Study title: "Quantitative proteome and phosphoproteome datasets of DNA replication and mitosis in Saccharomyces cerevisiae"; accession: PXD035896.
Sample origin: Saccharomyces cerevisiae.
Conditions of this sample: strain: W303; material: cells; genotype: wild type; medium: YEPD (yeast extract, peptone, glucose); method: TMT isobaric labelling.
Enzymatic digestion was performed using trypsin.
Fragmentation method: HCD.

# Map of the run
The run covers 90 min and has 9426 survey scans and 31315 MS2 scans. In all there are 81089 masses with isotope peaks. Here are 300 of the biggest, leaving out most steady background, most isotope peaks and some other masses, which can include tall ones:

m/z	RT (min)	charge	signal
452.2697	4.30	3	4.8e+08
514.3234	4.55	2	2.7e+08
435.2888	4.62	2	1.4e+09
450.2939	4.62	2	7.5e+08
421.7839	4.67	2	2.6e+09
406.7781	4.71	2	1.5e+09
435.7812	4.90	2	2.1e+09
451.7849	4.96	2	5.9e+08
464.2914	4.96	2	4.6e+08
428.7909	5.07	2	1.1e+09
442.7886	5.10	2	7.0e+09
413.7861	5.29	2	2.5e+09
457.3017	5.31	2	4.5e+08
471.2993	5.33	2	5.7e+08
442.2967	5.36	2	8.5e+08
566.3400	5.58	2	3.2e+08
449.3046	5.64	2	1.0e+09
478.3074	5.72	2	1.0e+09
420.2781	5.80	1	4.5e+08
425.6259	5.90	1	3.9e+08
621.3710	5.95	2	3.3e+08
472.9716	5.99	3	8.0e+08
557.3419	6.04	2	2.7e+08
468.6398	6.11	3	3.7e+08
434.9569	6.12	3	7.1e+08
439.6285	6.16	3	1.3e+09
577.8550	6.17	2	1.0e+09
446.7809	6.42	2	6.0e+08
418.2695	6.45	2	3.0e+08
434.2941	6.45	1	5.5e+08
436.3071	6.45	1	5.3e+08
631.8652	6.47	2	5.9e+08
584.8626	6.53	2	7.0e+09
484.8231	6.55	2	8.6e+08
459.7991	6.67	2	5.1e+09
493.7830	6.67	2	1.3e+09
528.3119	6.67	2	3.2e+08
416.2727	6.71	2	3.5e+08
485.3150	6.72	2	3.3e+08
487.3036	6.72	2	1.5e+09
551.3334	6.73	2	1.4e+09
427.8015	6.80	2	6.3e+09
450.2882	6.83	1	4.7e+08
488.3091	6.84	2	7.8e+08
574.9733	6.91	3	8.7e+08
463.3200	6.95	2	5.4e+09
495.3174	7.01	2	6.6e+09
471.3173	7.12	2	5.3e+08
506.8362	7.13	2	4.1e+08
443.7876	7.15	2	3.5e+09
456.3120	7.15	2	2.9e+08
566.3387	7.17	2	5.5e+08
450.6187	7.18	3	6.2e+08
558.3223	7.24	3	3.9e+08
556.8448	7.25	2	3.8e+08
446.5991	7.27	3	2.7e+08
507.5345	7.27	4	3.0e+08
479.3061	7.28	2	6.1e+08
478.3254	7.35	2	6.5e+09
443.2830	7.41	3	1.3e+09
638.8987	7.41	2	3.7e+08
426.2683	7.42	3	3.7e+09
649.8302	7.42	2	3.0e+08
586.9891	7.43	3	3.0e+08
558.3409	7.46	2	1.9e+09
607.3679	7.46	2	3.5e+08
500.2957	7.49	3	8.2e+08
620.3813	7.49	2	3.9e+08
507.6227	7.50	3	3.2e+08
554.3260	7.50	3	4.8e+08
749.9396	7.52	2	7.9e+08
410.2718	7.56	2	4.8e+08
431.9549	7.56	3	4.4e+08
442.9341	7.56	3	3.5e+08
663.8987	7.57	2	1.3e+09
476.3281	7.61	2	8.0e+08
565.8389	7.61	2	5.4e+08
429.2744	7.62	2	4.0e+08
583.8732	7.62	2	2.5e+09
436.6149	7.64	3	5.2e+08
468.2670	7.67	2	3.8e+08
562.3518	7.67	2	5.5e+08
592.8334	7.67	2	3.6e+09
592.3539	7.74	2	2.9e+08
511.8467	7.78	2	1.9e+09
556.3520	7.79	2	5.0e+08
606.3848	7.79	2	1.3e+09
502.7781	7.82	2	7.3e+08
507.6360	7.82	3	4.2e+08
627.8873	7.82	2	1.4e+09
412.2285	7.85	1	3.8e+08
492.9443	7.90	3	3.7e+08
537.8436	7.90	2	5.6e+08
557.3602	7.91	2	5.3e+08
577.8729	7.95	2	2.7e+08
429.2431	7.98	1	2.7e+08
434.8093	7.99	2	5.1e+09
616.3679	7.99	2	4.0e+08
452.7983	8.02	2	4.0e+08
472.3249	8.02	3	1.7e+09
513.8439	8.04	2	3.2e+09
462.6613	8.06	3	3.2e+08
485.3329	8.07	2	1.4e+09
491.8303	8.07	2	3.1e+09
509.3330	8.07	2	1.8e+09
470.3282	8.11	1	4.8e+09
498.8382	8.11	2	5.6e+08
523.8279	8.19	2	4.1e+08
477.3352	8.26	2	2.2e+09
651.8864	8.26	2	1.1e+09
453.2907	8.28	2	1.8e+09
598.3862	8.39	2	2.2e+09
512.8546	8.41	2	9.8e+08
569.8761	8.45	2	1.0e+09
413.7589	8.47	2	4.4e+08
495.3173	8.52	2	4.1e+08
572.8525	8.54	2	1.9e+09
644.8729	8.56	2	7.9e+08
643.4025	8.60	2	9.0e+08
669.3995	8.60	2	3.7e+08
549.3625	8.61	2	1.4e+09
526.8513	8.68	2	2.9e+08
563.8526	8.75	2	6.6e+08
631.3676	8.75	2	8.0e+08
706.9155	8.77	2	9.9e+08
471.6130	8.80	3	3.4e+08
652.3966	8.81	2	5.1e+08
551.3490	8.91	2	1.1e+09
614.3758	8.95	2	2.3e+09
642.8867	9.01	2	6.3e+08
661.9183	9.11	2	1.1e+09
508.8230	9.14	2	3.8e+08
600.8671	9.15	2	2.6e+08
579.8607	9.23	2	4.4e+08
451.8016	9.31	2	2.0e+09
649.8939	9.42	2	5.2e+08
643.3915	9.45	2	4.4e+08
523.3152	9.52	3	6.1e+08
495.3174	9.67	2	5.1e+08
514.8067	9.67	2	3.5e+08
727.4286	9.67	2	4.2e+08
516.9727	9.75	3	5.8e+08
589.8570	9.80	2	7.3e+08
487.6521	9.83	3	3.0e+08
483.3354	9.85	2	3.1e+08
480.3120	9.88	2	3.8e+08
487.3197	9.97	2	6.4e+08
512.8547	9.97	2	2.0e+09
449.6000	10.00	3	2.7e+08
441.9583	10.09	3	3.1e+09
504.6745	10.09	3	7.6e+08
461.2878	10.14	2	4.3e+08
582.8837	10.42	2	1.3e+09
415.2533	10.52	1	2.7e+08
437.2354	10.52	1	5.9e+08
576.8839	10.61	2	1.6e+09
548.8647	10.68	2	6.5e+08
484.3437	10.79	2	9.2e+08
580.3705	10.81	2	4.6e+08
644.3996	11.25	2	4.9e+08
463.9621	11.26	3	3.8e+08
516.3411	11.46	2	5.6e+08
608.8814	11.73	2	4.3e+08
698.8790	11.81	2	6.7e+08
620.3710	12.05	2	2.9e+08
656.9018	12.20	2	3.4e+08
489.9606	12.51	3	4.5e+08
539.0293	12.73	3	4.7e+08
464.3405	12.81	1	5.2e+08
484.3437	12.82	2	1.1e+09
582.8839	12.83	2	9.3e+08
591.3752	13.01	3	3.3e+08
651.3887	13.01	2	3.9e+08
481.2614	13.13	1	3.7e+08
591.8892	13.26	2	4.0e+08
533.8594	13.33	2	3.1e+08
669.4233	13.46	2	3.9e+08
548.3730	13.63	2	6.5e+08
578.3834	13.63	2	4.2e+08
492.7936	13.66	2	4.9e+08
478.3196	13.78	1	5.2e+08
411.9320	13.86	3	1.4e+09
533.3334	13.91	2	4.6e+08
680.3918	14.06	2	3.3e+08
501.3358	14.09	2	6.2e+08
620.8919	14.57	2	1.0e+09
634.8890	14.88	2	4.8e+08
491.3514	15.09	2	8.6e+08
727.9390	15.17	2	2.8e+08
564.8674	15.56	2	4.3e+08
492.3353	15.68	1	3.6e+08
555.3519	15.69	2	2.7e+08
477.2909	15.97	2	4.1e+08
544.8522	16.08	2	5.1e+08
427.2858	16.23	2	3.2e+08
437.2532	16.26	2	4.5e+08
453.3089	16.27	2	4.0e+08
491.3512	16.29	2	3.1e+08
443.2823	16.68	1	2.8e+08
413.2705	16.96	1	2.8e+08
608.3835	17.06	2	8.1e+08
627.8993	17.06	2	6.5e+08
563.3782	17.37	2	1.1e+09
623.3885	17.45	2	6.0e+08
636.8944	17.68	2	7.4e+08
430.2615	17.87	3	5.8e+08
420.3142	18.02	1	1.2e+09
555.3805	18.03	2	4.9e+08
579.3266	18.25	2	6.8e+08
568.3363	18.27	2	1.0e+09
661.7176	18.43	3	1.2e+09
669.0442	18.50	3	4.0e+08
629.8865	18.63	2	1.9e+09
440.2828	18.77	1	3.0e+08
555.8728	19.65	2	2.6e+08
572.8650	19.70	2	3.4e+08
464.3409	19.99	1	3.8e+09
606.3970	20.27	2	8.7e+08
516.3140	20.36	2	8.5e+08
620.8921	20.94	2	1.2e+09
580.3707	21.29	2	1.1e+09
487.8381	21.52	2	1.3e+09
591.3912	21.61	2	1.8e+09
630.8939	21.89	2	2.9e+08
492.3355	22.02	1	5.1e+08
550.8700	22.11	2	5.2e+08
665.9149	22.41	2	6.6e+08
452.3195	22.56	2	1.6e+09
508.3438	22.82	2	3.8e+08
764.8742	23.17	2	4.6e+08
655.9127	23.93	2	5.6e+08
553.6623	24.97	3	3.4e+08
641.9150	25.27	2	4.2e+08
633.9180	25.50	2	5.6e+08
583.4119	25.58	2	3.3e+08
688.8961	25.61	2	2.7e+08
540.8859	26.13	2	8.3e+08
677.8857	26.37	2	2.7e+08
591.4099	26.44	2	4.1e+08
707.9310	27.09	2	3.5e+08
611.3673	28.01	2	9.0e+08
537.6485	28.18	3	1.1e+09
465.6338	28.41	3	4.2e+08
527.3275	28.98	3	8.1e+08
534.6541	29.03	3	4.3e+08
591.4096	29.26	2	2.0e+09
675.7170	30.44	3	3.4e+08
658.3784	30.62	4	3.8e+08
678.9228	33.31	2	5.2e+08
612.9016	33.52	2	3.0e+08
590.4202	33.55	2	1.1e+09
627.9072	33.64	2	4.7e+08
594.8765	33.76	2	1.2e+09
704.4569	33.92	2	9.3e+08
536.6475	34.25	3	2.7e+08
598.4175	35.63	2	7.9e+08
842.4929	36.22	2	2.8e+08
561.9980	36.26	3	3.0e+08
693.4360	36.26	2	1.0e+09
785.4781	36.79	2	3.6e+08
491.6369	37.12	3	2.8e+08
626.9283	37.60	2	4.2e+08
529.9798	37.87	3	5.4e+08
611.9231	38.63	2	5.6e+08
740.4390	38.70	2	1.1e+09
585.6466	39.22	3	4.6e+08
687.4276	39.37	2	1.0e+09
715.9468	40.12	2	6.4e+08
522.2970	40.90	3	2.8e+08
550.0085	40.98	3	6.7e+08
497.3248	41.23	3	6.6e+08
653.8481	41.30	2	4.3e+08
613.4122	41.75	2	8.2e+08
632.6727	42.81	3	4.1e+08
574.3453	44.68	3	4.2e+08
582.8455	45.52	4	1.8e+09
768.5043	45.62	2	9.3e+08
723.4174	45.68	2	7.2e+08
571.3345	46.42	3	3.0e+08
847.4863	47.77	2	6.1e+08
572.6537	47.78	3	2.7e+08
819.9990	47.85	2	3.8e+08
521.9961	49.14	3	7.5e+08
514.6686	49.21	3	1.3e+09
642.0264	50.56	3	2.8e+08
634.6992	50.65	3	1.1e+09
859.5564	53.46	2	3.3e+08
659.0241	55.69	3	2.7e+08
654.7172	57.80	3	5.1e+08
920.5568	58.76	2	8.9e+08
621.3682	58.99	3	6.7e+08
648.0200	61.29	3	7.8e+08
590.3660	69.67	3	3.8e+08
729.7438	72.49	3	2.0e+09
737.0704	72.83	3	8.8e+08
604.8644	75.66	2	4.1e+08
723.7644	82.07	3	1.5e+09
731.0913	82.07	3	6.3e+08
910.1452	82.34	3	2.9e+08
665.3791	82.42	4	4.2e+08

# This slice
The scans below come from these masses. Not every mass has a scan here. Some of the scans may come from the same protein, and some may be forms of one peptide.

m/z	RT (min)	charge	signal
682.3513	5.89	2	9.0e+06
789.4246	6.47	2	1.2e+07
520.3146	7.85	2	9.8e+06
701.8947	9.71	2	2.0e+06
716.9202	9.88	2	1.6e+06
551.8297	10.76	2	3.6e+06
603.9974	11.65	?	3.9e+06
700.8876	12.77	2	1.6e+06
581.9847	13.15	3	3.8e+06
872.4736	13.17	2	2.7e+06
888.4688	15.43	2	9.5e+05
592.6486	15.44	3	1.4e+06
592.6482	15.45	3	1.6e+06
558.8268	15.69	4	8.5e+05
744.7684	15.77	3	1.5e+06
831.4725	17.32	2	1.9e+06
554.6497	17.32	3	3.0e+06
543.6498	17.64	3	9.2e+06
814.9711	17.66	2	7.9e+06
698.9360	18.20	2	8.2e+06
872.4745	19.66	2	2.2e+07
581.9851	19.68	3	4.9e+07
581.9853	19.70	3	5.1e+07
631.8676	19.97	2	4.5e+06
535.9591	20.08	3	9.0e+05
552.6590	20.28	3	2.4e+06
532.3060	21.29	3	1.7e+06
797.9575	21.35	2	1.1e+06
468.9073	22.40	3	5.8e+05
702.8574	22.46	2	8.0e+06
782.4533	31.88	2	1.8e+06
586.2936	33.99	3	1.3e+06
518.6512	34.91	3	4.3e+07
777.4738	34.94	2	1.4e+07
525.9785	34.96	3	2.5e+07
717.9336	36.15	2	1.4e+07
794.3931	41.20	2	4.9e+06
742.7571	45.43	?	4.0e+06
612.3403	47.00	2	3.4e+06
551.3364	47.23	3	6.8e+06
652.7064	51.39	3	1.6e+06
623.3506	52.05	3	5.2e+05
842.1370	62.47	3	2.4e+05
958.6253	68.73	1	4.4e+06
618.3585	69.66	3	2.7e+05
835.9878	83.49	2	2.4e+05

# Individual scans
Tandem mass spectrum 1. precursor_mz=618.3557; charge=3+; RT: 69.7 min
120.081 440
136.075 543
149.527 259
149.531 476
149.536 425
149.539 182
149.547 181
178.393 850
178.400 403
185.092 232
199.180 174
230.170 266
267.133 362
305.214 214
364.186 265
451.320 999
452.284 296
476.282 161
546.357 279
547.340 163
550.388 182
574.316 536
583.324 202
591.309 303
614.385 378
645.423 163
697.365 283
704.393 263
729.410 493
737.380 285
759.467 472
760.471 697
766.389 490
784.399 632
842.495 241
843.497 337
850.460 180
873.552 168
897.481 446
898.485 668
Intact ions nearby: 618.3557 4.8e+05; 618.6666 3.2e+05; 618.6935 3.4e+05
Best match: [+304.2071]-FMNSLILDYK[+304.2071] picked at isotope +1 - 0.99
Source protein: Regulatory protein PHO2 (PHO2, P07269)
Annotated peaks: 451.320 -> y1, 898.485 -> b5 isotope, 784.399 -> b4, 136.075 -> imm. Y, 729.410 -> y3, 766.389 -> b4-H2O, 897.481 -> b5, 120.081 -> imm. F, 614.385 -> y2, 843.497 -> y4 isotope, 452.284 -> b1, 697.365 -> b3, 842.495 -> y4, 305.214 -> cleaved tag, 583.324 -> b2

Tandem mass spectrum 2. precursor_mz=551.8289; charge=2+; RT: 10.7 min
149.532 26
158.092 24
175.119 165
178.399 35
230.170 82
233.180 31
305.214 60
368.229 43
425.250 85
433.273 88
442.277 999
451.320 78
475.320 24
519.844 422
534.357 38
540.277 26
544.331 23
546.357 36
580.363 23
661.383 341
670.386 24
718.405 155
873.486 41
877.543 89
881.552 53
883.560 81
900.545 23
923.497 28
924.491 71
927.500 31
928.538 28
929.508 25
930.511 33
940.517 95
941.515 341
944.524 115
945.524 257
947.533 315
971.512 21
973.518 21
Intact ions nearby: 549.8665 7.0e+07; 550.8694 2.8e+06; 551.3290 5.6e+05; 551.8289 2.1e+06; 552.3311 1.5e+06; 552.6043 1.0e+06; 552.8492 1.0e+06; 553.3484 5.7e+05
Best match: [+304.2071]-QLDGPLR - 0.98
Source protein: Reduced viability upon starvation protein 161 (RVS161, P25343)
Annotated peaks: 442.277 -> y4, 661.383 -> b3, 175.119 -> y1, 718.405 -> b4, 433.273 -> b1, 425.250 -> y4-NH3, 305.214 -> cleaved tag, 368.229 -> y3-NH3, 546.357 -> b2, 928.538 -> b6, 540.277 -> y5-NH3, 158.092 -> y1-NH3, 670.386 -> y6, 900.545 -> a6

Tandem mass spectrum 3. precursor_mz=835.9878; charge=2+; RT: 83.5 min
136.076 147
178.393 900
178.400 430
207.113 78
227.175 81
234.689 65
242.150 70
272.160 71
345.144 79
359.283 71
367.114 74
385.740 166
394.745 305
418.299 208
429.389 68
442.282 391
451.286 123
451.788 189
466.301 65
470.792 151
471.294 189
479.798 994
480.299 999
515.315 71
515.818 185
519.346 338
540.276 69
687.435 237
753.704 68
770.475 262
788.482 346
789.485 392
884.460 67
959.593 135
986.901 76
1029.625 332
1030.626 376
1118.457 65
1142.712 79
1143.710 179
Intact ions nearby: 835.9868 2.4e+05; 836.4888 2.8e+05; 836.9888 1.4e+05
Best match: [+304.2071]-ITPATLGALIAYY - 0.99
Source protein: Glucose-6-phosphate isomerase (PGI1, P12709)
Annotated peaks: 1030.626 -> b8 isotope, 788.482 -> b5, 519.346 -> b2, 1029.625 -> b8, 770.475 -> b5-H2O, 687.435 -> b4, 418.299 -> b1, 136.076 -> imm. Y, 1142.712 -> b9, 345.144 -> y2, 272.160 -> TLG internal, 242.150 -> LGA internal

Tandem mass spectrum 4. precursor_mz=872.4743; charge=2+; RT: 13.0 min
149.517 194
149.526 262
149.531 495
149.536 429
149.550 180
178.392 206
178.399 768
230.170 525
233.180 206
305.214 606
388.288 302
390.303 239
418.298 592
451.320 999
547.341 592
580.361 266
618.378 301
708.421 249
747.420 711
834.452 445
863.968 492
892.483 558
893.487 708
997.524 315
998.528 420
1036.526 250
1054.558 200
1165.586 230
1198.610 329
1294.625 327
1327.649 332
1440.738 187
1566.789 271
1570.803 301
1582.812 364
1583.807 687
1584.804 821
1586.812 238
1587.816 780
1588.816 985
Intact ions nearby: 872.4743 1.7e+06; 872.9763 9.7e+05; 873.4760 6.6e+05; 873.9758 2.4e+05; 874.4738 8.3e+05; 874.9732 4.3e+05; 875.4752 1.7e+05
Best match: [+304.2071]-LESESWQEK[+304.2071] - 0.98
Source protein: Tropomyosin-2 (TPM2, P40414)
Annotated peaks: 451.320 -> y1, 305.214 -> cleaved tag, 418.298 -> b1, 547.341 -> b2, 863.968 -> prec-NH3++, 580.361 -> y2, 1036.526 -> b6, 708.421 -> y3, 390.303 -> a1

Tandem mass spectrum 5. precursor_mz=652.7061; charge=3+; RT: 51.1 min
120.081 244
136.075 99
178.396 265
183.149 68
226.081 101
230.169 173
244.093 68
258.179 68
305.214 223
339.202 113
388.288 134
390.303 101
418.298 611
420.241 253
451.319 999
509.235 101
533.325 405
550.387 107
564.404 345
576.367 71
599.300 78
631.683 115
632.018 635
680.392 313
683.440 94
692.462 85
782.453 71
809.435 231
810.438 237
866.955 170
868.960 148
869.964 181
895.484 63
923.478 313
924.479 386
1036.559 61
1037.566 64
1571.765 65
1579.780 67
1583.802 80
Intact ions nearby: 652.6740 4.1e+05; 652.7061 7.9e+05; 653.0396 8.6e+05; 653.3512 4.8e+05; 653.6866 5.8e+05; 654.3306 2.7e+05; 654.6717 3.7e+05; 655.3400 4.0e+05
Best match: [+304.2071]-DIFENLNNQLK[+304.2071] - 0.99
Source protein: Reduced viability upon starvation protein 161 (RVS161, P25343)
Annotated peaks: 451.319 -> y1, 533.325 -> b2, 564.404 -> y2, 923.478 -> b5, 680.392 -> b3, 420.241 -> b1, 120.081 -> imm. F, 810.438 -> b4 isotope, 809.435 -> b4, 305.214 -> cleaved tag, 226.081 -> EN-H2O internal, 692.462 -> y3, 244.093 -> EN internal, 1037.566 -> b6 isotope, 895.484 -> a5, 1036.559 -> b6

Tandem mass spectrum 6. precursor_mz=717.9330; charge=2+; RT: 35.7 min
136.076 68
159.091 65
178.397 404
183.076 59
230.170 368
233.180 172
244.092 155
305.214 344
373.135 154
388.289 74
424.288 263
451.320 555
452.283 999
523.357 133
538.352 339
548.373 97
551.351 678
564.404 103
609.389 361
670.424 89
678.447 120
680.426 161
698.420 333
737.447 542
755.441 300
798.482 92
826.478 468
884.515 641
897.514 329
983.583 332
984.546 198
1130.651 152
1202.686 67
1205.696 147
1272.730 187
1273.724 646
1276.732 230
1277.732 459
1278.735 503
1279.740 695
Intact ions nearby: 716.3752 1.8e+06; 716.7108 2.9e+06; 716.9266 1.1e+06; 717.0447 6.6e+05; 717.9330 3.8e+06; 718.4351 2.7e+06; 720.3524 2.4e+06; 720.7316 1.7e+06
Best match: [+304.2071]-FVFGAASK[+304.2071] - 0.99
Source protein: Ran-specific GTPase-activating protein 2 (YRB2, P40517)
Annotated peaks: 452.283 -> b1, 551.351 -> b2, 884.515 -> y6, 451.320 -> y1, 737.447 -> y5, 826.478 -> b5, 609.389 -> y3, 305.214 -> cleaved tag, 538.352 -> y2, 698.420 -> b3, 983.583 -> y7, 897.514 -> b6, 755.441 -> b4, 424.288 -> a1, 984.546 -> b7, 680.426 -> y4, 523.357 -> a2, 798.482 -> a5, 670.424 -> a3

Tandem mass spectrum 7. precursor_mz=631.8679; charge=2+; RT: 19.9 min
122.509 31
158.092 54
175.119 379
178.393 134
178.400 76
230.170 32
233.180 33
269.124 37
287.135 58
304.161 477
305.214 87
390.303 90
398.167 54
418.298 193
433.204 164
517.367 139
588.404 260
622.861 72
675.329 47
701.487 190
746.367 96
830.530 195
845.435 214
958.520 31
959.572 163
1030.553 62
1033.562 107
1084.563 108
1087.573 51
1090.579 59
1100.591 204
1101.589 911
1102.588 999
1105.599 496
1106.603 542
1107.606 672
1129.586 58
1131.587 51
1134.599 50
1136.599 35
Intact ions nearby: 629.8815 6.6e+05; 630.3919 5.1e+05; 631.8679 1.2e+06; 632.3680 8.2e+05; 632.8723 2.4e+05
Best match: [+304.2071]-IVALEEER - 0.99
Source protein: Tropomyosin-2 (TPM2, P40414)
Annotated peaks: 304.161 -> y2, 175.119 -> y1, 588.404 -> b3, 845.435 -> y7, 830.530 -> b5, 418.298 -> b1, 701.487 -> b4, 433.204 -> y3, 959.572 -> b6, 517.367 -> b2, 746.367 -> y6, 390.303 -> a1, 305.214 -> cleaved tag, 622.861 -> prec-H2O++, 287.135 -> y2-NH3, 158.092 -> y1-NH3, 675.329 -> y5

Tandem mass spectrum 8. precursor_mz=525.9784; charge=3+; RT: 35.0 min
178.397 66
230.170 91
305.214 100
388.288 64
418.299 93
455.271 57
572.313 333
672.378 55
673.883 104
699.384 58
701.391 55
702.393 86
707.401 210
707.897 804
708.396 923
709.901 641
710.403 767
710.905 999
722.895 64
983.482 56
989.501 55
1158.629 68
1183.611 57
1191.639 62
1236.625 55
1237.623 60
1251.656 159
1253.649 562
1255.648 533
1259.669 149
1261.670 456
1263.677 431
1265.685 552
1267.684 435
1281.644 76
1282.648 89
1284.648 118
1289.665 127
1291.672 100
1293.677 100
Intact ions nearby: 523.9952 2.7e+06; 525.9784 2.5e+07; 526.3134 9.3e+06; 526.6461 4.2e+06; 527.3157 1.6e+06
Best match: unknown

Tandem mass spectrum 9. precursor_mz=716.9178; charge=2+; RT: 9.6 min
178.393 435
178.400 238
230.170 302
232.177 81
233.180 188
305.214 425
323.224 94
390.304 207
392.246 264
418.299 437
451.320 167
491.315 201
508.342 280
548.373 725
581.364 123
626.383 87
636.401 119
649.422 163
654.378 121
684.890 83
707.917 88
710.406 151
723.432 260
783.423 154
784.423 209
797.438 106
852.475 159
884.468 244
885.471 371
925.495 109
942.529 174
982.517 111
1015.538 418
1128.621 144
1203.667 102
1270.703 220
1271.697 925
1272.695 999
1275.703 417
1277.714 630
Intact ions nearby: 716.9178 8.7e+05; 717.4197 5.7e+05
Best match: [+304.2071]-IYESQGK[+304.2071] - 0.99
Source protein: Glucose-6-phosphate isomerase (PGI1, P12709)
Annotated peaks: 418.299 -> b1, 305.214 -> cleaved tag, 1015.538 -> y6, 508.342 -> y2, 723.432 -> y4, 390.304 -> a1, 491.315 -> y2-NH3, 451.320 -> y1, 852.475 -> y5, 710.406 -> b3, 581.364 -> b2, 636.401 -> y3, 982.517 -> b6, 925.495 -> b5, 797.438 -> b4, 707.917 -> prec-H2O++
Likely interfering peptide: [+304.2071]-SVYETPK[+304.2071], 2+, precursor 716.42. Ions: 548.373 -> y2, 649.422 -> y3, 654.378 -> b3, 783.423 -> b4, 884.468 -> b5

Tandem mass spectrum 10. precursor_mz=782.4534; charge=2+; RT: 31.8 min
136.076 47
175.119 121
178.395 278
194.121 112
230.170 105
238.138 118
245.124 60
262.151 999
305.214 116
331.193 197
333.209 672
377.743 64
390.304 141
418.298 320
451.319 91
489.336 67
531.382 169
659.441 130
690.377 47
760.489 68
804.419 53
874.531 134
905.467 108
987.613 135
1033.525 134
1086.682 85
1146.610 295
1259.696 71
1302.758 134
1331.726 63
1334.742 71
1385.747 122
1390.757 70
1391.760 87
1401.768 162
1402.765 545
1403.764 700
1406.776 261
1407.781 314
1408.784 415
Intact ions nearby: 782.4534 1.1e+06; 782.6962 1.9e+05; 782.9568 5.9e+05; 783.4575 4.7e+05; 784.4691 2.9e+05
Best match: [+304.2071]-LLQTNIVTDSR - 0.99
Source protein: Transcriptional regulatory protein RXT2 (RXT2, P38255)
Annotated peaks: 262.151 -> y2, 418.298 -> b1, 1146.610 -> y10, 531.382 -> b2, 390.304 -> a1, 987.613 -> b6, 1033.525 -> y9, 1302.758 -> b9, 874.531 -> b5, 659.441 -> b3, 175.119 -> y1, 305.214 -> cleaved tag, 905.467 -> y8, 1086.682 -> b7, 760.489 -> b4, 245.124 -> y2-NH3, 804.419 -> y7, 690.377 -> y6

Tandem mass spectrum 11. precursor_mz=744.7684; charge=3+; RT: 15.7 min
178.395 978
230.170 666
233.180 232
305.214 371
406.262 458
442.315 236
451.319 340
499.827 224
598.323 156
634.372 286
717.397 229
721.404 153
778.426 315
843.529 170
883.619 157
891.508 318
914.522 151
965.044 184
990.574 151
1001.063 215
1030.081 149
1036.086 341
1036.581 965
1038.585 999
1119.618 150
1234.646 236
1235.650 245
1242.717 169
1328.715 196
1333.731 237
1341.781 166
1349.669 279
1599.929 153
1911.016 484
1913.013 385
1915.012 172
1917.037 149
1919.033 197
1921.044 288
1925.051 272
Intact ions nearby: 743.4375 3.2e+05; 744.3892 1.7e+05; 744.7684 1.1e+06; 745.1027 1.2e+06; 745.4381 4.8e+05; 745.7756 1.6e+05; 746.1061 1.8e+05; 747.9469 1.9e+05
Best match: [+304.2071]-TVESGIVEDDK[+304.2071]K[+304.2071] - 0.99
Source protein: Ran-specific GTPase-activating protein 2 (YRB2, P40517)
Annotated peaks: 406.262 -> b1, 305.214 -> cleaved tag, 451.319 -> y1, 891.508 -> b6, 778.426 -> b5, 634.372 -> b3, 1349.669 -> b10, 1235.650 -> b9 isotope, 442.315 -> y2++, 1234.646 -> b9, 499.827 -> y3++, 1242.717 -> y5, 1341.781 -> y6, 883.619 -> y2, 721.404 -> b4, 990.574 -> b7, 1119.618 -> b8

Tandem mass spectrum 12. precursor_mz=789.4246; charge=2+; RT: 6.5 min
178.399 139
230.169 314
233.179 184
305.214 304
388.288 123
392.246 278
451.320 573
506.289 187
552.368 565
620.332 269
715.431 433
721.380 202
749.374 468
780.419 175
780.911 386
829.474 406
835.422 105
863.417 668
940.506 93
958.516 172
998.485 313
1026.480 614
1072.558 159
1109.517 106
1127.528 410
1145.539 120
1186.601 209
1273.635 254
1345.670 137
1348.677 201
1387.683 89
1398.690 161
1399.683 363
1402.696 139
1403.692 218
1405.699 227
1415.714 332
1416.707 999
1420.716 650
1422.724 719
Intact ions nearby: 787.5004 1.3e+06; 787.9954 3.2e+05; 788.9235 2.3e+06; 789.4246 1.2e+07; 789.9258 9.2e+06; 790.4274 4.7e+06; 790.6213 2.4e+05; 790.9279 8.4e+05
Best match: [+304.2071]-SNNENYTK[+304.2071] - 0.99
Source protein: Tropomyosin-2 (TPM2, P40414)
Annotated peaks: 863.417 -> b5, 1026.480 -> b6, 451.320 -> y1, 552.368 -> y2, 749.374 -> b4, 715.431 -> y3, 1127.528 -> b7, 829.474 -> y4, 780.911 -> prec-NH3++, 998.485 -> a6, 305.214 -> cleaved tag, 392.246 -> b1, 620.332 -> b3, 1186.601 -> y7, 721.380 -> a4, 506.289 -> b2, 780.419 -> prec-H2O++, 958.516 -> y5, 1072.558 -> y6, 1109.517 -> b7-H2O, 835.422 -> a5, 940.506 -> y5-H2O

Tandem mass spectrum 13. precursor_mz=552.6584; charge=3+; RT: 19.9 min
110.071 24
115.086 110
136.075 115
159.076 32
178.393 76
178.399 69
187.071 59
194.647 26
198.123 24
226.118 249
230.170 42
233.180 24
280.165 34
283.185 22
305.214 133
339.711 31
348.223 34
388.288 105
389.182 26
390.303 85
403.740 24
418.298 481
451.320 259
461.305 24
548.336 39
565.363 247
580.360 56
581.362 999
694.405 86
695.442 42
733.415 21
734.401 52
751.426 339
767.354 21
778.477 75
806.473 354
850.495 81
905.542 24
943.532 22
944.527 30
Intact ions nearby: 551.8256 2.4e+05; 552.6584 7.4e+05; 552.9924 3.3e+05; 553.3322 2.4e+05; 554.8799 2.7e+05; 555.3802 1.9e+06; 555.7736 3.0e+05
Best match: [+304.2071]-IYPQVGENK[+304.2071] - 0.99
Source protein: Hydroxyacylglutathione hydrolase, cytoplasmic isozyme (GLO2, Q05584)
Annotated peaks: 581.362 -> b2, 418.298 -> b1, 806.473 -> b4, 751.426 -> y4, 451.320 -> y1, 226.118 -> PQ internal, 565.363 -> y2, 305.214 -> cleaved tag, 136.075 -> imm. Y, 694.405 -> y3, 390.303 -> a1, 850.495 -> y5, 778.477 -> a4, 187.071 -> GE internal, 734.401 -> y4-NH3, 548.336 -> y2-NH3, 159.076 -> GE-CO internal, 389.182 -> YPQ internal, 198.123 -> PQ-CO internal, 905.542 -> b5, 283.185 -> y2++, 733.415 -> y4-H2O

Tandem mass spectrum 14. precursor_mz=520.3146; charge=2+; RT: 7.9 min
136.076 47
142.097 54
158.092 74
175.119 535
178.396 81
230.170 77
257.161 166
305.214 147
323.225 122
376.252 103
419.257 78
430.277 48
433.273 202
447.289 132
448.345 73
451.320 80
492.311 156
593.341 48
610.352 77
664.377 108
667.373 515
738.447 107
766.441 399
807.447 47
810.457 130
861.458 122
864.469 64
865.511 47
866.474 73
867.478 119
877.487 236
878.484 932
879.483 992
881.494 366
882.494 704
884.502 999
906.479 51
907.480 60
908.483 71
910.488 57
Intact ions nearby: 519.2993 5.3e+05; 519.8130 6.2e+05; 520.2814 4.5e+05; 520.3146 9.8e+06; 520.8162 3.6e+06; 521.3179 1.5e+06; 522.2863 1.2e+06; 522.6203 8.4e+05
Best match: [+304.2071]-AAYGVVR - 0.99
Source protein: Small ribosomal subunit protein uS3 (RPS3, P05750)
Annotated peaks: 175.119 -> y1, 667.373 -> b4, 766.441 -> b5, 257.161 -> y2-NH3, 305.214 -> cleaved tag, 447.289 -> b2, 664.377 -> y6, 738.447 -> a5, 376.252 -> b1, 610.352 -> b3, 158.092 -> y1-NH3, 593.341 -> y5, 430.277 -> y4, 865.511 -> b6, 136.076 -> imm. Y

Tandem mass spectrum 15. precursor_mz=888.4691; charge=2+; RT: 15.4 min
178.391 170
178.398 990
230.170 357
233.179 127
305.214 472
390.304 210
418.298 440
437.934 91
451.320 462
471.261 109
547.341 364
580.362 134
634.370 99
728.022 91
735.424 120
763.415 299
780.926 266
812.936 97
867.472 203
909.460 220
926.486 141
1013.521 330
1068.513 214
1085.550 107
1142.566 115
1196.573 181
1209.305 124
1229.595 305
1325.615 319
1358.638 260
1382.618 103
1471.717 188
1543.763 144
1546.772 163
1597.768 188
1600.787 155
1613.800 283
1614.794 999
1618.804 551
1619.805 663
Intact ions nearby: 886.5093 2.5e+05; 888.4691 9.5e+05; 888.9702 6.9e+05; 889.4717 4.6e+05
Relative to scan 4, the neutral mass is about 31.99 Da heavier. Recurring here: scan 4's b1, b2, y1 and y2. Moved by the same mass: scan 4's b6 to 1068.513.
Best match: [+304.2071]-LESESW[+31.9898]QEK[+304.2071] - 0.90
Source protein: Tropomyosin-2 (TPM2, P40414)
Annotated peaks: 305.214 -> cleaved tag, 451.320 -> y1, 418.298 -> b1, 547.341 -> b2, 1013.521 -> y5, 1325.615 -> b8, 1229.595 -> y7, 763.415 -> b4, 1358.638 -> y8, 909.460 -> y4-NH3, 1068.513 -> b6, 390.304 -> a1, 1196.573 -> b7, 926.486 -> y4, 580.362 -> y2, 735.424 -> a4, 1142.566 -> y6, 634.370 -> b3

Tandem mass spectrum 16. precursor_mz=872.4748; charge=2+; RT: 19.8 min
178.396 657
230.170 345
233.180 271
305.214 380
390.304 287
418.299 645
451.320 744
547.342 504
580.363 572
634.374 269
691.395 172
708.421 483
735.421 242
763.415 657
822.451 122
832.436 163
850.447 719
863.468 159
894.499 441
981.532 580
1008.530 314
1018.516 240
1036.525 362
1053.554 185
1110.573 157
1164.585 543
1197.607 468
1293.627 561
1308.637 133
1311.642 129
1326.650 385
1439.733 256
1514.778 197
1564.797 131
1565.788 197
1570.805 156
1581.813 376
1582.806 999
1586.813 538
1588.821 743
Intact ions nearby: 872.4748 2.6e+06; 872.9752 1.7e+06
Same precursor as scan 4, but 7 min later. Shared peaks include that scan's b1, b2, b6, y1, y2 and y3.
Best match: [+304.2071]-LESESWQEK[+304.2071] - 0.99
Source protein: Tropomyosin-2 (TPM2, P40414)
Annotated peaks: 451.320 -> y1, 850.447 -> b5, 763.415 -> b4, 418.299 -> b1, 981.532 -> y5, 580.363 -> y2, 1293.627 -> b8, 1164.585 -> b7, 547.342 -> b2, 708.421 -> y3, 1197.607 -> y7, 894.499 -> y4, 1326.650 -> y8, 305.214 -> cleaved tag, 1036.525 -> b6, 1008.530 -> a6, 390.304 -> a1, 634.374 -> b3, 735.421 -> a4, 1018.516 -> b6-H2O, 691.395 -> y3-NH3, 832.436 -> b5-H2O, 863.468 -> prec-H2O++, 1110.573 -> y6, 1308.637 -> y8-H2O, 822.451 -> a5

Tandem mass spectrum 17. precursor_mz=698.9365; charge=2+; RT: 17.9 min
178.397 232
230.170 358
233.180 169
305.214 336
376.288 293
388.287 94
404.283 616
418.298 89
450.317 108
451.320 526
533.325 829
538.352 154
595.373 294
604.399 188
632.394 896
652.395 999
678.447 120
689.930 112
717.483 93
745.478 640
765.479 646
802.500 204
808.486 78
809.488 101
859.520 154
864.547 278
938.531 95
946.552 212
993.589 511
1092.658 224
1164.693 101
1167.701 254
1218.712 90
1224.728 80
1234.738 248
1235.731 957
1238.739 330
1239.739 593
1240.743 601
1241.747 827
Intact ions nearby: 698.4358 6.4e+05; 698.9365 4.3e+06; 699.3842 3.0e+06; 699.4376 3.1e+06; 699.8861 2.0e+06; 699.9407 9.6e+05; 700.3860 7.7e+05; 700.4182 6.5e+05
Best match: [+304.2071]-VEVIGGSK[+304.2071] - 0.99
Source protein: Hydroxyacylglutathione hydrolase, cytoplasmic isozyme (GLO2, Q05584)
Annotated peaks: 652.395 -> y4, 632.394 -> b3, 533.325 -> b2, 765.479 -> y5, 745.478 -> b4, 404.283 -> b1, 451.320 -> y1, 993.589 -> y7, 305.214 -> cleaved tag, 595.373 -> y3, 376.288 -> a1, 864.547 -> y6, 946.552 -> b7, 802.500 -> b5, 604.399 -> a3, 538.352 -> y2, 859.520 -> b6, 689.930 -> prec-H2O++, 717.483 -> a4

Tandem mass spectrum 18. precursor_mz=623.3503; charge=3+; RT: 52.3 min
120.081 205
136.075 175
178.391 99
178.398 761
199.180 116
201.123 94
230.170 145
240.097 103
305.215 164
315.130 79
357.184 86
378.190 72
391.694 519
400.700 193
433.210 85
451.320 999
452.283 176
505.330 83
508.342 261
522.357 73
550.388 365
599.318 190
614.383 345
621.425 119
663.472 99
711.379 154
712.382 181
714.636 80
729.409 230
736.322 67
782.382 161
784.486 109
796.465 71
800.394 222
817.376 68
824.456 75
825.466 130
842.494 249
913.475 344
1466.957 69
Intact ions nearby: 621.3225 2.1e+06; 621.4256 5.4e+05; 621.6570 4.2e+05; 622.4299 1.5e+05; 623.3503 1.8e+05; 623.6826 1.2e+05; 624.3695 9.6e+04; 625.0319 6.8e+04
Best match: [+304.2071]-FM[+15.9949]NSLILDYK[+304.2071] - 0.90
Source protein: Regulatory protein PHO2 (PHO2, P07269)
Annotated peaks: 451.320 -> y1, 614.383 -> y2, 913.475 -> b5, 842.494 -> y4, 729.409 -> y3, 800.394 -> b4, 120.081 -> imm. F, 599.318 -> b2, 712.382 -> y3-NH3, 452.283 -> b1, 136.075 -> imm. Y, 305.215 -> cleaved tag, 782.382 -> b4-H2O, 825.466 -> y4-NH3, 201.123 -> SL internal

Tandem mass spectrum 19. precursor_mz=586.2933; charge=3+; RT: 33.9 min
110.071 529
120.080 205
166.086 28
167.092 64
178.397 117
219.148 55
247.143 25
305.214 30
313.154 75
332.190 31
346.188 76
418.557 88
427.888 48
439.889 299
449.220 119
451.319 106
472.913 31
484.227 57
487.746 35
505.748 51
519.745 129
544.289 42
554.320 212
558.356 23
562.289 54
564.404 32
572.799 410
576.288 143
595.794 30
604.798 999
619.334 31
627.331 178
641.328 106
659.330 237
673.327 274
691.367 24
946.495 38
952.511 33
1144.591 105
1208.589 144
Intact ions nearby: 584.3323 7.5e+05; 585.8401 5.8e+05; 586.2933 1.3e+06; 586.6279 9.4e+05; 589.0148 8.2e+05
Best match: [+304.2071]-RDDM[+15.9949]EALGHVFF - 0.99
Source protein: Casein kinase I homolog 1 (YCK1, P23291)
Annotated peaks: 604.798 -> b8++, 110.071 -> imm. H, 673.327 -> b9++, 120.080 -> imm. F, 1208.589 -> b8, 576.288 -> b7++, 519.745 -> b6++, 1144.591 -> b8-CH4SO, 346.188 -> b3++, 313.154 -> y2, 484.227 -> b5++, 219.148 -> VF-CO internal, 305.214 -> cleaved tag, 595.794 -> b8-H2O++, 166.086 -> y1, 247.143 -> VF internal, 691.367 -> b3

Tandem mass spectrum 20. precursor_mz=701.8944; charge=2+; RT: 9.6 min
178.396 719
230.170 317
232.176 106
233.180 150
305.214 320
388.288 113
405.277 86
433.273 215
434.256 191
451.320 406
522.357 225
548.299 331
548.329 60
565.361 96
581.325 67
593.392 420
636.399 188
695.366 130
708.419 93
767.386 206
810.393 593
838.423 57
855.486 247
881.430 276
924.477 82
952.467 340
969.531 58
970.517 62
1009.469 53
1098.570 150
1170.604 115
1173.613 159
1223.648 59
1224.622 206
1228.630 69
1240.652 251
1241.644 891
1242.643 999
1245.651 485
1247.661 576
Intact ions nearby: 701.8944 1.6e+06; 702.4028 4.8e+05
Best match: [+304.2071]-QDFDAAK[+304.2071] - 0.99
Source protein: Reduced viability upon starvation protein 161 (RVS161, P25343)
Annotated peaks: 810.393 -> b4, 593.392 -> y3, 451.320 -> y1, 952.467 -> b6, 548.299 -> b2, 305.214 -> cleaved tag, 881.430 -> b5, 855.486 -> y5, 522.357 -> y2, 433.273 -> b1, 695.366 -> b3, 708.419 -> y4, 405.277 -> a1, 924.477 -> a6, 970.517 -> y6

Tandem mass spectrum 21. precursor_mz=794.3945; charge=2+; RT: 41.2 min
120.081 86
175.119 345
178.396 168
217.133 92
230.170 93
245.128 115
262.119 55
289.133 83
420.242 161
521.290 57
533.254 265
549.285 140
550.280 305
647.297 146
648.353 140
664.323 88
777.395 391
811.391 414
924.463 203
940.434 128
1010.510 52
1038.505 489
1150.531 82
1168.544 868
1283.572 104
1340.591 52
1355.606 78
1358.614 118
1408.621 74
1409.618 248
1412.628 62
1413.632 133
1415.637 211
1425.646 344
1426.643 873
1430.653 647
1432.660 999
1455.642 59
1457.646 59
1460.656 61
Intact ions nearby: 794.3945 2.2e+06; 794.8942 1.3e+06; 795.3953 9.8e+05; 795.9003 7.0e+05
Best match: [+304.2071]-DEVEFNPFMR - 0.99
Source protein: Hydroxyacylglutathione hydrolase, cytoplasmic isozyme (GLO2, Q05584)
Annotated peaks: 1168.544 -> y9, 1038.505 -> b6, 811.391 -> y6, 777.395 -> b4, 175.119 -> y1, 550.280 -> y4, 533.254 -> y4-NH3, 924.463 -> b5, 420.242 -> b1, 647.297 -> y5-NH3, 549.285 -> b2, 648.353 -> b3, 940.434 -> y7, 245.128 -> PF internal, 217.133 -> PF-CO internal, 664.323 -> y5, 120.081 -> imm. F, 289.133 -> y2-NH3, 1150.531 -> y9-H2O, 521.290 -> a2, 262.119 -> FN internal, 1010.510 -> a6

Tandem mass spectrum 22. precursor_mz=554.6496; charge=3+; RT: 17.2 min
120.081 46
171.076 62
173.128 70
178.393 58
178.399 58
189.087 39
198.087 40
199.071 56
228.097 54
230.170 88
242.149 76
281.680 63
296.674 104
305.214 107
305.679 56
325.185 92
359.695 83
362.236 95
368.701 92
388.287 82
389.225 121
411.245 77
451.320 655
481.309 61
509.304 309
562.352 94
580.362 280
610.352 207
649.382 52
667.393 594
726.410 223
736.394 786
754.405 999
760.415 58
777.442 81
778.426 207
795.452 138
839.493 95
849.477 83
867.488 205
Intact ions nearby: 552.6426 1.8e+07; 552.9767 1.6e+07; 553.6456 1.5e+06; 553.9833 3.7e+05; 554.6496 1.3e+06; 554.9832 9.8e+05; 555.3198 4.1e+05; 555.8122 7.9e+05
Best match: [+304.2071]-GFTGSLQSEK[+304.2071] - 0.99
Source protein: Ran-specific GTPase-activating protein 2 (YRB2, P40517)
Annotated peaks: 754.405 -> b5, 736.394 -> b5-H2O, 451.320 -> y1, 667.393 -> y3, 509.304 -> b2, 580.362 -> y2, 726.410 -> a5, 778.426 -> y4-NH3, 610.352 -> b3, 867.488 -> b6, 795.452 -> y4, 389.225 -> y4-H2O++, 305.214 -> cleaved tag, 362.236 -> b1, 839.493 -> a6, 562.352 -> y2-H2O, 849.477 -> b6-H2O, 777.442 -> y4-H2O, 242.149 -> LQ internal, 281.680 -> y2-H2O++, 481.309 -> a2, 649.382 -> y3-H2O, 120.081 -> imm. F

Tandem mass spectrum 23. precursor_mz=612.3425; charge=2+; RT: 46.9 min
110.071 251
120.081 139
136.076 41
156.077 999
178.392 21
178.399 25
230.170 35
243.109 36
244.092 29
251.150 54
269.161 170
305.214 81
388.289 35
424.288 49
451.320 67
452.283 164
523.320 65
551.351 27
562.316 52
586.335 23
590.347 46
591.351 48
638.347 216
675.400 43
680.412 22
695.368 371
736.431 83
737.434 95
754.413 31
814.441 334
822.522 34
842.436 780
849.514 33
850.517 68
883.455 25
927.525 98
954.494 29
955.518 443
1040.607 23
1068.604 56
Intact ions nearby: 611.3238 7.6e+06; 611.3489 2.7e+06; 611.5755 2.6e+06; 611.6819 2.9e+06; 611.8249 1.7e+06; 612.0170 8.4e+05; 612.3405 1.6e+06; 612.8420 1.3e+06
Best match: [+304.2071]-FADGFLIH - 0.99
Source protein: Small ribosomal subunit protein uS3 (RPS3, P05750)
Annotated peaks: 156.077 -> y1, 842.436 -> b5, 955.518 -> b6, 695.368 -> b4, 814.441 -> a5, 110.071 -> imm. H, 638.347 -> b3, 269.161 -> y2, 452.283 -> b1, 120.081 -> imm. F, 927.525 -> a6, 305.214 -> cleaved tag, 523.320 -> b2, 1068.604 -> b7, 251.150 -> y2-H2O, 424.288 -> a1, 244.092 -> ADG internal, 1040.607 -> a7, 586.335 -> y5

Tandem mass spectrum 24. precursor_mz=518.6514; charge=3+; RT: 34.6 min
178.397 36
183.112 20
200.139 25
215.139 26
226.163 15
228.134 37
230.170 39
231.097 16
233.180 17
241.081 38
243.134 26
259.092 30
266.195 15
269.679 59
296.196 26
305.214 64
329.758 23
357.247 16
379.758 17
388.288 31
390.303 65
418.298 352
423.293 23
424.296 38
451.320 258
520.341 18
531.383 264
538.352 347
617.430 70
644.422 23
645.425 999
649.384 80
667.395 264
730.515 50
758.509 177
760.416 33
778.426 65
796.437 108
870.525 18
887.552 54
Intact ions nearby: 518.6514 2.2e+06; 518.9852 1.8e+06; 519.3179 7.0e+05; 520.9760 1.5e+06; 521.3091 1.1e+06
Best match: [+304.2071]-ILNIEESK[+304.2071] - 0.99
Source protein: Mitochondrial import inner membrane translocase subunit TIM16 (PAM16, P42949)
Annotated peaks: 645.425 -> b3, 418.298 -> b1, 538.352 -> y2, 531.383 -> b2, 667.395 -> y3, 451.320 -> y1, 758.509 -> b4, 796.437 -> y4, 649.384 -> y3-H2O, 617.430 -> a3, 390.303 -> a1, 778.426 -> y4-H2O, 305.214 -> cleaved tag, 269.679 -> y2++, 887.552 -> b5, 730.515 -> a4, 241.081 -> EE-H2O internal, 228.134 -> LN internal, 259.092 -> EE internal, 243.134 -> IE internal, 215.139 -> IE-CO internal, 200.139 -> LN-CO internal, 520.341 -> y2-H2O, 870.525 -> b5-NH3, 231.097 -> EE-CO internal, 226.163 -> y1++

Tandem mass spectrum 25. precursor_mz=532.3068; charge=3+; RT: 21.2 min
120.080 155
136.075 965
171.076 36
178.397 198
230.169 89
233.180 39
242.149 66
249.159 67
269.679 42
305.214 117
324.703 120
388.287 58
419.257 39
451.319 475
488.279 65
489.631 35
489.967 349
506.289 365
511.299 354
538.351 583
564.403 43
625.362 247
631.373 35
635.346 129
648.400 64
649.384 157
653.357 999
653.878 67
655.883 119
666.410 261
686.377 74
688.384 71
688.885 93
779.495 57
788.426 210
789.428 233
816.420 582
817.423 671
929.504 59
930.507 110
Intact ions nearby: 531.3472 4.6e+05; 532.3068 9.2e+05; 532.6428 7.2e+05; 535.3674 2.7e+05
Best match: [+304.2071]-GGSFYLQSK[+304.2071] - 0.99
Source protein: Mitochondrial import inner membrane translocase subunit TIM16 (PAM16, P42949)
Annotated peaks: 653.357 -> b4, 136.075 -> imm. Y, 538.351 -> y2, 816.420 -> b5, 451.319 -> y1, 506.289 -> b3, 666.410 -> y3, 625.362 -> a4, 788.426 -> a5, 649.384 -> y3-NH3, 120.080 -> imm. F, 635.346 -> b4-H2O, 324.703 -> y3-H2O++, 305.214 -> cleaved tag, 242.149 -> LQ internal, 488.279 -> b3-H2O, 648.400 -> y3-H2O, 929.504 -> b6, 779.495 -> y4, 269.679 -> y2++, 419.257 -> b2

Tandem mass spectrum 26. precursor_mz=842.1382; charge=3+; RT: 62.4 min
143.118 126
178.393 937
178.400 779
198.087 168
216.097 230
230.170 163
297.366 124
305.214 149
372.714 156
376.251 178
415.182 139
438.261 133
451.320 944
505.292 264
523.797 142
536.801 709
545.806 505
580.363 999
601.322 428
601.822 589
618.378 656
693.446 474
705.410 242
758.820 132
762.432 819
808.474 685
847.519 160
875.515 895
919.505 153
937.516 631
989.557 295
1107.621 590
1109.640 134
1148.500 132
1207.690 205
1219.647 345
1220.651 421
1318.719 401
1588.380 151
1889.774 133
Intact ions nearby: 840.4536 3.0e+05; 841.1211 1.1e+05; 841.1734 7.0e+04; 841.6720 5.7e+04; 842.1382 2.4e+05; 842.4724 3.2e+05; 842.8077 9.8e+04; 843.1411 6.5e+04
Best match: [+304.2071]-AELSGLNTEVVGIEDIEK[+304.2071] - 0.99
Source protein: Small ribosomal subunit protein uS15m (MRPS28, P21771)
Annotated peaks: 580.363 -> y2, 451.320 -> y1, 875.515 -> b6, 762.432 -> b5, 808.474 -> y4, 618.378 -> b3, 937.516 -> y5, 1107.621 -> y7, 545.806 -> y7-NH3++, 693.446 -> y3, 1220.651 -> b9 isotope, 1318.719 -> b10, 1219.647 -> b9, 989.557 -> b7, 505.292 -> b2, 705.410 -> b4, 216.097 -> NT internal, 376.251 -> b1, 198.087 -> NT-H2O internal, 847.519 -> a6, 919.505 -> y5-H2O, 305.214 -> cleaved tag, 415.182 -> GIED internal

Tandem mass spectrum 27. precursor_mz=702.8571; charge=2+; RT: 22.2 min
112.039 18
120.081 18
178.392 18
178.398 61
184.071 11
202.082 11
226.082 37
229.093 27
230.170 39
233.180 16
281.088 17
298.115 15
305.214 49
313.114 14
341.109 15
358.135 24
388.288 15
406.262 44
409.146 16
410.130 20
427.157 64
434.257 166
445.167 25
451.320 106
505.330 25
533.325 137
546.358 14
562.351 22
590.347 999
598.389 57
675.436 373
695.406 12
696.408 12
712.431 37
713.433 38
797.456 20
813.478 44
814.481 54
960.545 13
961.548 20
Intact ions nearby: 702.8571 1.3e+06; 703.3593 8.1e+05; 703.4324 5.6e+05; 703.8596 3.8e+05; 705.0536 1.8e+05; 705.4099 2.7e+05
Best match: [+42.0106]-SNNSFTNFK[+304.2071] - 0.99
Source protein: Glucose-6-phosphate isomerase (PGI1, P12709)
Annotated peaks: 451.320 -> y1, 427.157 -> b4-H2O, 598.389 -> y2, 305.214 -> cleaved tag, 813.478 -> y4, 712.431 -> y3, 226.082 -> b2-H2O, 445.167 -> b4, 358.135 -> b3, 120.081 -> imm. F, 341.109 -> b3-NH3, 960.545 -> y5, 695.406 -> y3-NH3

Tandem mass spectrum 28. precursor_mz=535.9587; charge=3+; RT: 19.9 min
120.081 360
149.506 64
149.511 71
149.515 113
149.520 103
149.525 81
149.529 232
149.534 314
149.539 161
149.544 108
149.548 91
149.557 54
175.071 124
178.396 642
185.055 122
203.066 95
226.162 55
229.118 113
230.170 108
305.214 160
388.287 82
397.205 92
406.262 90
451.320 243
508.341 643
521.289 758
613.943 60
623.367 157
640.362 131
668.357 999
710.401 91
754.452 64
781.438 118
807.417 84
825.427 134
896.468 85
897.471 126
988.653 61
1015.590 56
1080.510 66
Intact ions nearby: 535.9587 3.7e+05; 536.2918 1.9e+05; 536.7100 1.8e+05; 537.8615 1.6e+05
Best match: [+304.2071]-TDFIDSDGK[+304.2071] - 0.99
Source protein: Cell wall integrity sensor MID2 (MID2, P36027) (or a close relative)
Annotated peaks: 668.357 -> b3, 521.289 -> b2, 508.341 -> y2, 120.081 -> imm. F, 451.320 -> y1, 305.214 -> cleaved tag, 623.367 -> y3, 825.427 -> y5, 640.362 -> a3, 175.071 -> DS-CO internal, 185.055 -> DS-H2O internal, 781.438 -> b4, 229.118 -> ID internal, 203.066 -> DS internal, 710.401 -> y4, 406.262 -> b1, 896.468 -> b5, 807.417 -> y5-H2O, 1080.510 -> b7-H2O, 226.162 -> y1++

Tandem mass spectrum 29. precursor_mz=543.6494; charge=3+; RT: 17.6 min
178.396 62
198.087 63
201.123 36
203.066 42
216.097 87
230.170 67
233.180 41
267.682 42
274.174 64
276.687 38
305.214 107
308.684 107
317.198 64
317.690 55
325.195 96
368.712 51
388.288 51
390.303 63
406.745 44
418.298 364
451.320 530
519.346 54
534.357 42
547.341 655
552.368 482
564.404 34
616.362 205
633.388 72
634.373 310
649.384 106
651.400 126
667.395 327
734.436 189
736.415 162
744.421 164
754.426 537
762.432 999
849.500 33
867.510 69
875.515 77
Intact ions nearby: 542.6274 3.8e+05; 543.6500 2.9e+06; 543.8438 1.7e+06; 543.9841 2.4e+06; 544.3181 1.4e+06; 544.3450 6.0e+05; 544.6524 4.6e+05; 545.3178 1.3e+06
Best match: [+304.2071]-LESQLSDTK[+304.2071] - 0.99
Source protein: Tropomyosin-2 (TPM2, P40414)
Annotated peaks: 762.432 -> b4, 547.341 -> b2, 754.426 -> y4, 451.320 -> y1, 552.368 -> y2, 418.298 -> b1, 667.395 -> y3, 634.373 -> b3, 616.362 -> b3-H2O, 734.436 -> a4, 744.421 -> b4-H2O, 736.415 -> y4-H2O, 305.214 -> cleaved tag, 649.384 -> y3-H2O, 325.195 -> y3-H2O++, 216.097 -> SQ internal, 875.515 -> b5, 867.510 -> y5, 198.087 -> SQ-H2O internal, 390.303 -> a1, 519.346 -> a2, 368.712 -> y4-H2O++, 203.066 -> SD internal, 534.357 -> y2-H2O, 267.682 -> y2-H2O++, 276.687 -> y2++, 201.123 -> LS internal, 849.500 -> y5-H2O

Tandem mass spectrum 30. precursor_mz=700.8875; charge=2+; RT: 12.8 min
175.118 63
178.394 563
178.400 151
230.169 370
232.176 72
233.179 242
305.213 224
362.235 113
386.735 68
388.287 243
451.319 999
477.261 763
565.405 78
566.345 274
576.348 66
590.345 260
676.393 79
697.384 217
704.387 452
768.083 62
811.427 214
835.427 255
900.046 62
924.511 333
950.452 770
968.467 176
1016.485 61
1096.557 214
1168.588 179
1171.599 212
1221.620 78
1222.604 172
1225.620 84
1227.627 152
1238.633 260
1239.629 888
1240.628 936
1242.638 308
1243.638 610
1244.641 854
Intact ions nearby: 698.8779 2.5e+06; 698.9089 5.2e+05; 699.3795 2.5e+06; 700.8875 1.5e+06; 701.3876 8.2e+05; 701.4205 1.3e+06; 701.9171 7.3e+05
Best match: [+304.2071]-GDLNMDK[+304.2071] - 0.99
Source protein: Mitochondrial import inner membrane translocase subunit TIM16 (PAM16, P42949)
Annotated peaks: 451.319 -> y1, 950.452 -> b6, 477.261 -> b2, 704.387 -> b4, 924.511 -> y5, 566.345 -> y2, 590.345 -> b3, 835.427 -> b5, 305.213 -> cleaved tag, 697.384 -> y3, 811.427 -> y4, 362.235 -> b1, 676.393 -> a4

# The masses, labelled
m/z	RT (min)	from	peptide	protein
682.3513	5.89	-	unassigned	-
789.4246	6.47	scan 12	[+304.2071]-SNNENYTK[+304.2071]	TPM2
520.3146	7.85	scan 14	[+304.2071]-AAYGVVR	RPS3
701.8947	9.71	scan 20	[+304.2071]-QDFDAAK[+304.2071]	RVS161
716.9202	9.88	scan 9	[+304.2071]-IYESQGK[+304.2071]	PGI1
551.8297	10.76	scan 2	[+304.2071]-QLDGPLR	RVS161
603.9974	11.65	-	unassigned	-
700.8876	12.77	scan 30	[+304.2071]-GDLNMDK[+304.2071]	PAM16
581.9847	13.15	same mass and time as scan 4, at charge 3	[+304.2071]-LESESWQEK[+304.2071]	TPM2
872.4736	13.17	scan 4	[+304.2071]-LESESWQEK[+304.2071]	TPM2
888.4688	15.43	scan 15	[+304.2071]-LESESW[+31.9898]QEK[+304.2071]	TPM2
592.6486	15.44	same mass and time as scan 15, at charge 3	[+304.2071]-LESESW[+31.9898]QEK[+304.2071]	TPM2
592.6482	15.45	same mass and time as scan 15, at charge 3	[+304.2071]-LESESW[+31.9898]QEK[+304.2071]	TPM2
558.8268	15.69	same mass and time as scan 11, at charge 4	[+304.2071]-TVESGIVEDDK[+304.2071]K[+304.2071]	YRB2
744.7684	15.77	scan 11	[+304.2071]-TVESGIVEDDK[+304.2071]K[+304.2071]	YRB2
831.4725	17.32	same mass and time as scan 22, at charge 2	[+304.2071]-GFTGSLQSEK[+304.2071]	YRB2
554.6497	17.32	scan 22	[+304.2071]-GFTGSLQSEK[+304.2071]	YRB2
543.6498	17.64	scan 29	[+304.2071]-LESQLSDTK[+304.2071]	TPM2
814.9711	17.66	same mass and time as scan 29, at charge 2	[+304.2071]-LESQLSDTK[+304.2071]	TPM2
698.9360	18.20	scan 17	[+304.2071]-VEVIGGSK[+304.2071]	GLO2
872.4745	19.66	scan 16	[+304.2071]-LESESWQEK[+304.2071]	TPM2
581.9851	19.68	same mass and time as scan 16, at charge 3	[+304.2071]-LESESWQEK[+304.2071]	TPM2
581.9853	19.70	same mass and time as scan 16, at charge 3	[+304.2071]-LESESWQEK[+304.2071]	TPM2
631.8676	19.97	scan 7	[+304.2071]-IVALEEER	TPM2
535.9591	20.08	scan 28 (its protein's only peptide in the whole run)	[+304.2071]-TDFIDSDGK[+304.2071]	MID2 (or a close relative) (rests on one peptide)
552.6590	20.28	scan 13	[+304.2071]-IYPQVGENK[+304.2071]	GLO2
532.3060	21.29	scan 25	[+304.2071]-GGSFYLQSK[+304.2071]	PAM16
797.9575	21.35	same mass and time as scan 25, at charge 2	[+304.2071]-GGSFYLQSK[+304.2071]	PAM16
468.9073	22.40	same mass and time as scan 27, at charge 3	[+42.0106]-SNNSFTNFK[+304.2071]	PGI1
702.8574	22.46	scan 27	[+42.0106]-SNNSFTNFK[+304.2071]	PGI1
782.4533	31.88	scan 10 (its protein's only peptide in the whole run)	[+304.2071]-LLQTNIVTDSR	RXT2 (rests on one peptide)
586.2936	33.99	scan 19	[+304.2071]-RDDM[+15.9949]EALGHVFF	YCK1
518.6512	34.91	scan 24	[+304.2071]-ILNIEESK[+304.2071]	PAM16
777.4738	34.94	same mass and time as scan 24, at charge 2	[+304.2071]-ILNIEESK[+304.2071]	PAM16
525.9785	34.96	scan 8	unassigned	-
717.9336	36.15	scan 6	[+304.2071]-FVFGAASK[+304.2071]	YRB2
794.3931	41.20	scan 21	[+304.2071]-DEVEFNPFMR	GLO2
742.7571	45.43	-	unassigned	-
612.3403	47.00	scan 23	[+304.2071]-FADGFLIH	RPS3
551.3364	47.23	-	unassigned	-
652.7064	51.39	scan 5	[+304.2071]-DIFENLNNQLK[+304.2071]	RVS161
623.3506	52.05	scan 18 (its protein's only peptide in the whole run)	[+304.2071]-FM[+15.9949]NSLILDYK[+304.2071]	PHO2 (rests on one peptide)
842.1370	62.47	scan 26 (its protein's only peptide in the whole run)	[+304.2071]-AELSGLNTEVVGIEDIEK[+304.2071]	MRPS28 (rests on one peptide)
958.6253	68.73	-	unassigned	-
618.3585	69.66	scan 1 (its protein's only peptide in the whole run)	[+304.2071]-FMNSLILDYK[+304.2071] picked at isotope +1	PHO2 (rests on one peptide)
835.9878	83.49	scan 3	[+304.2071]-ITPATLGALIAYY	PGI1

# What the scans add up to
- Scans 2, 5 and 20: 3 peptides of Reduced viability upon starvation protein 161 (RVS161, P25343). These scans cover residues 107-113, 142-148 and 177-187 of its 265 residues.
- Scans 3, 9 and 27: 3 peptides of Glucose-6-phosphate isomerase (PGI1, P12709). These scans cover residues 2-10, 24-30 and 483-495 of its 554 residues.
- Scans 4, 7, 12, 15, 16 and 29: 4 peptides of Tropomyosin-2 (TPM2, P40414). These scans cover residues 13-21, 60-68, 79-86 and 123-130 of its 161 residues.
- Scans 6, 11 and 22: 3 peptides of Ran-specific GTPase-activating protein 2 (YRB2, P40517). These scans cover residues 83-94, 98-105 and 279-288 of its 327 residues.
- Scans 13, 17 and 21: 3 peptides of Hydroxyacylglutathione hydrolase, cytoplasmic isozyme (GLO2, Q05584). These scans cover residues 84-91, 201-209 and 232-241 of its 274 residues.
- Scans 14 and 23: 2 peptides of Small ribosomal subunit protein uS3 (RPS3, P05750). These scans cover residues 118-124 and 152-159 of its 240 residues.
- Scans 24, 25 and 30: 3 peptides of Mitochondrial import inner membrane translocase subunit TIM16 (PAM16, P42949). These scans cover residues 61-75 and 92-100 of its 149 residues.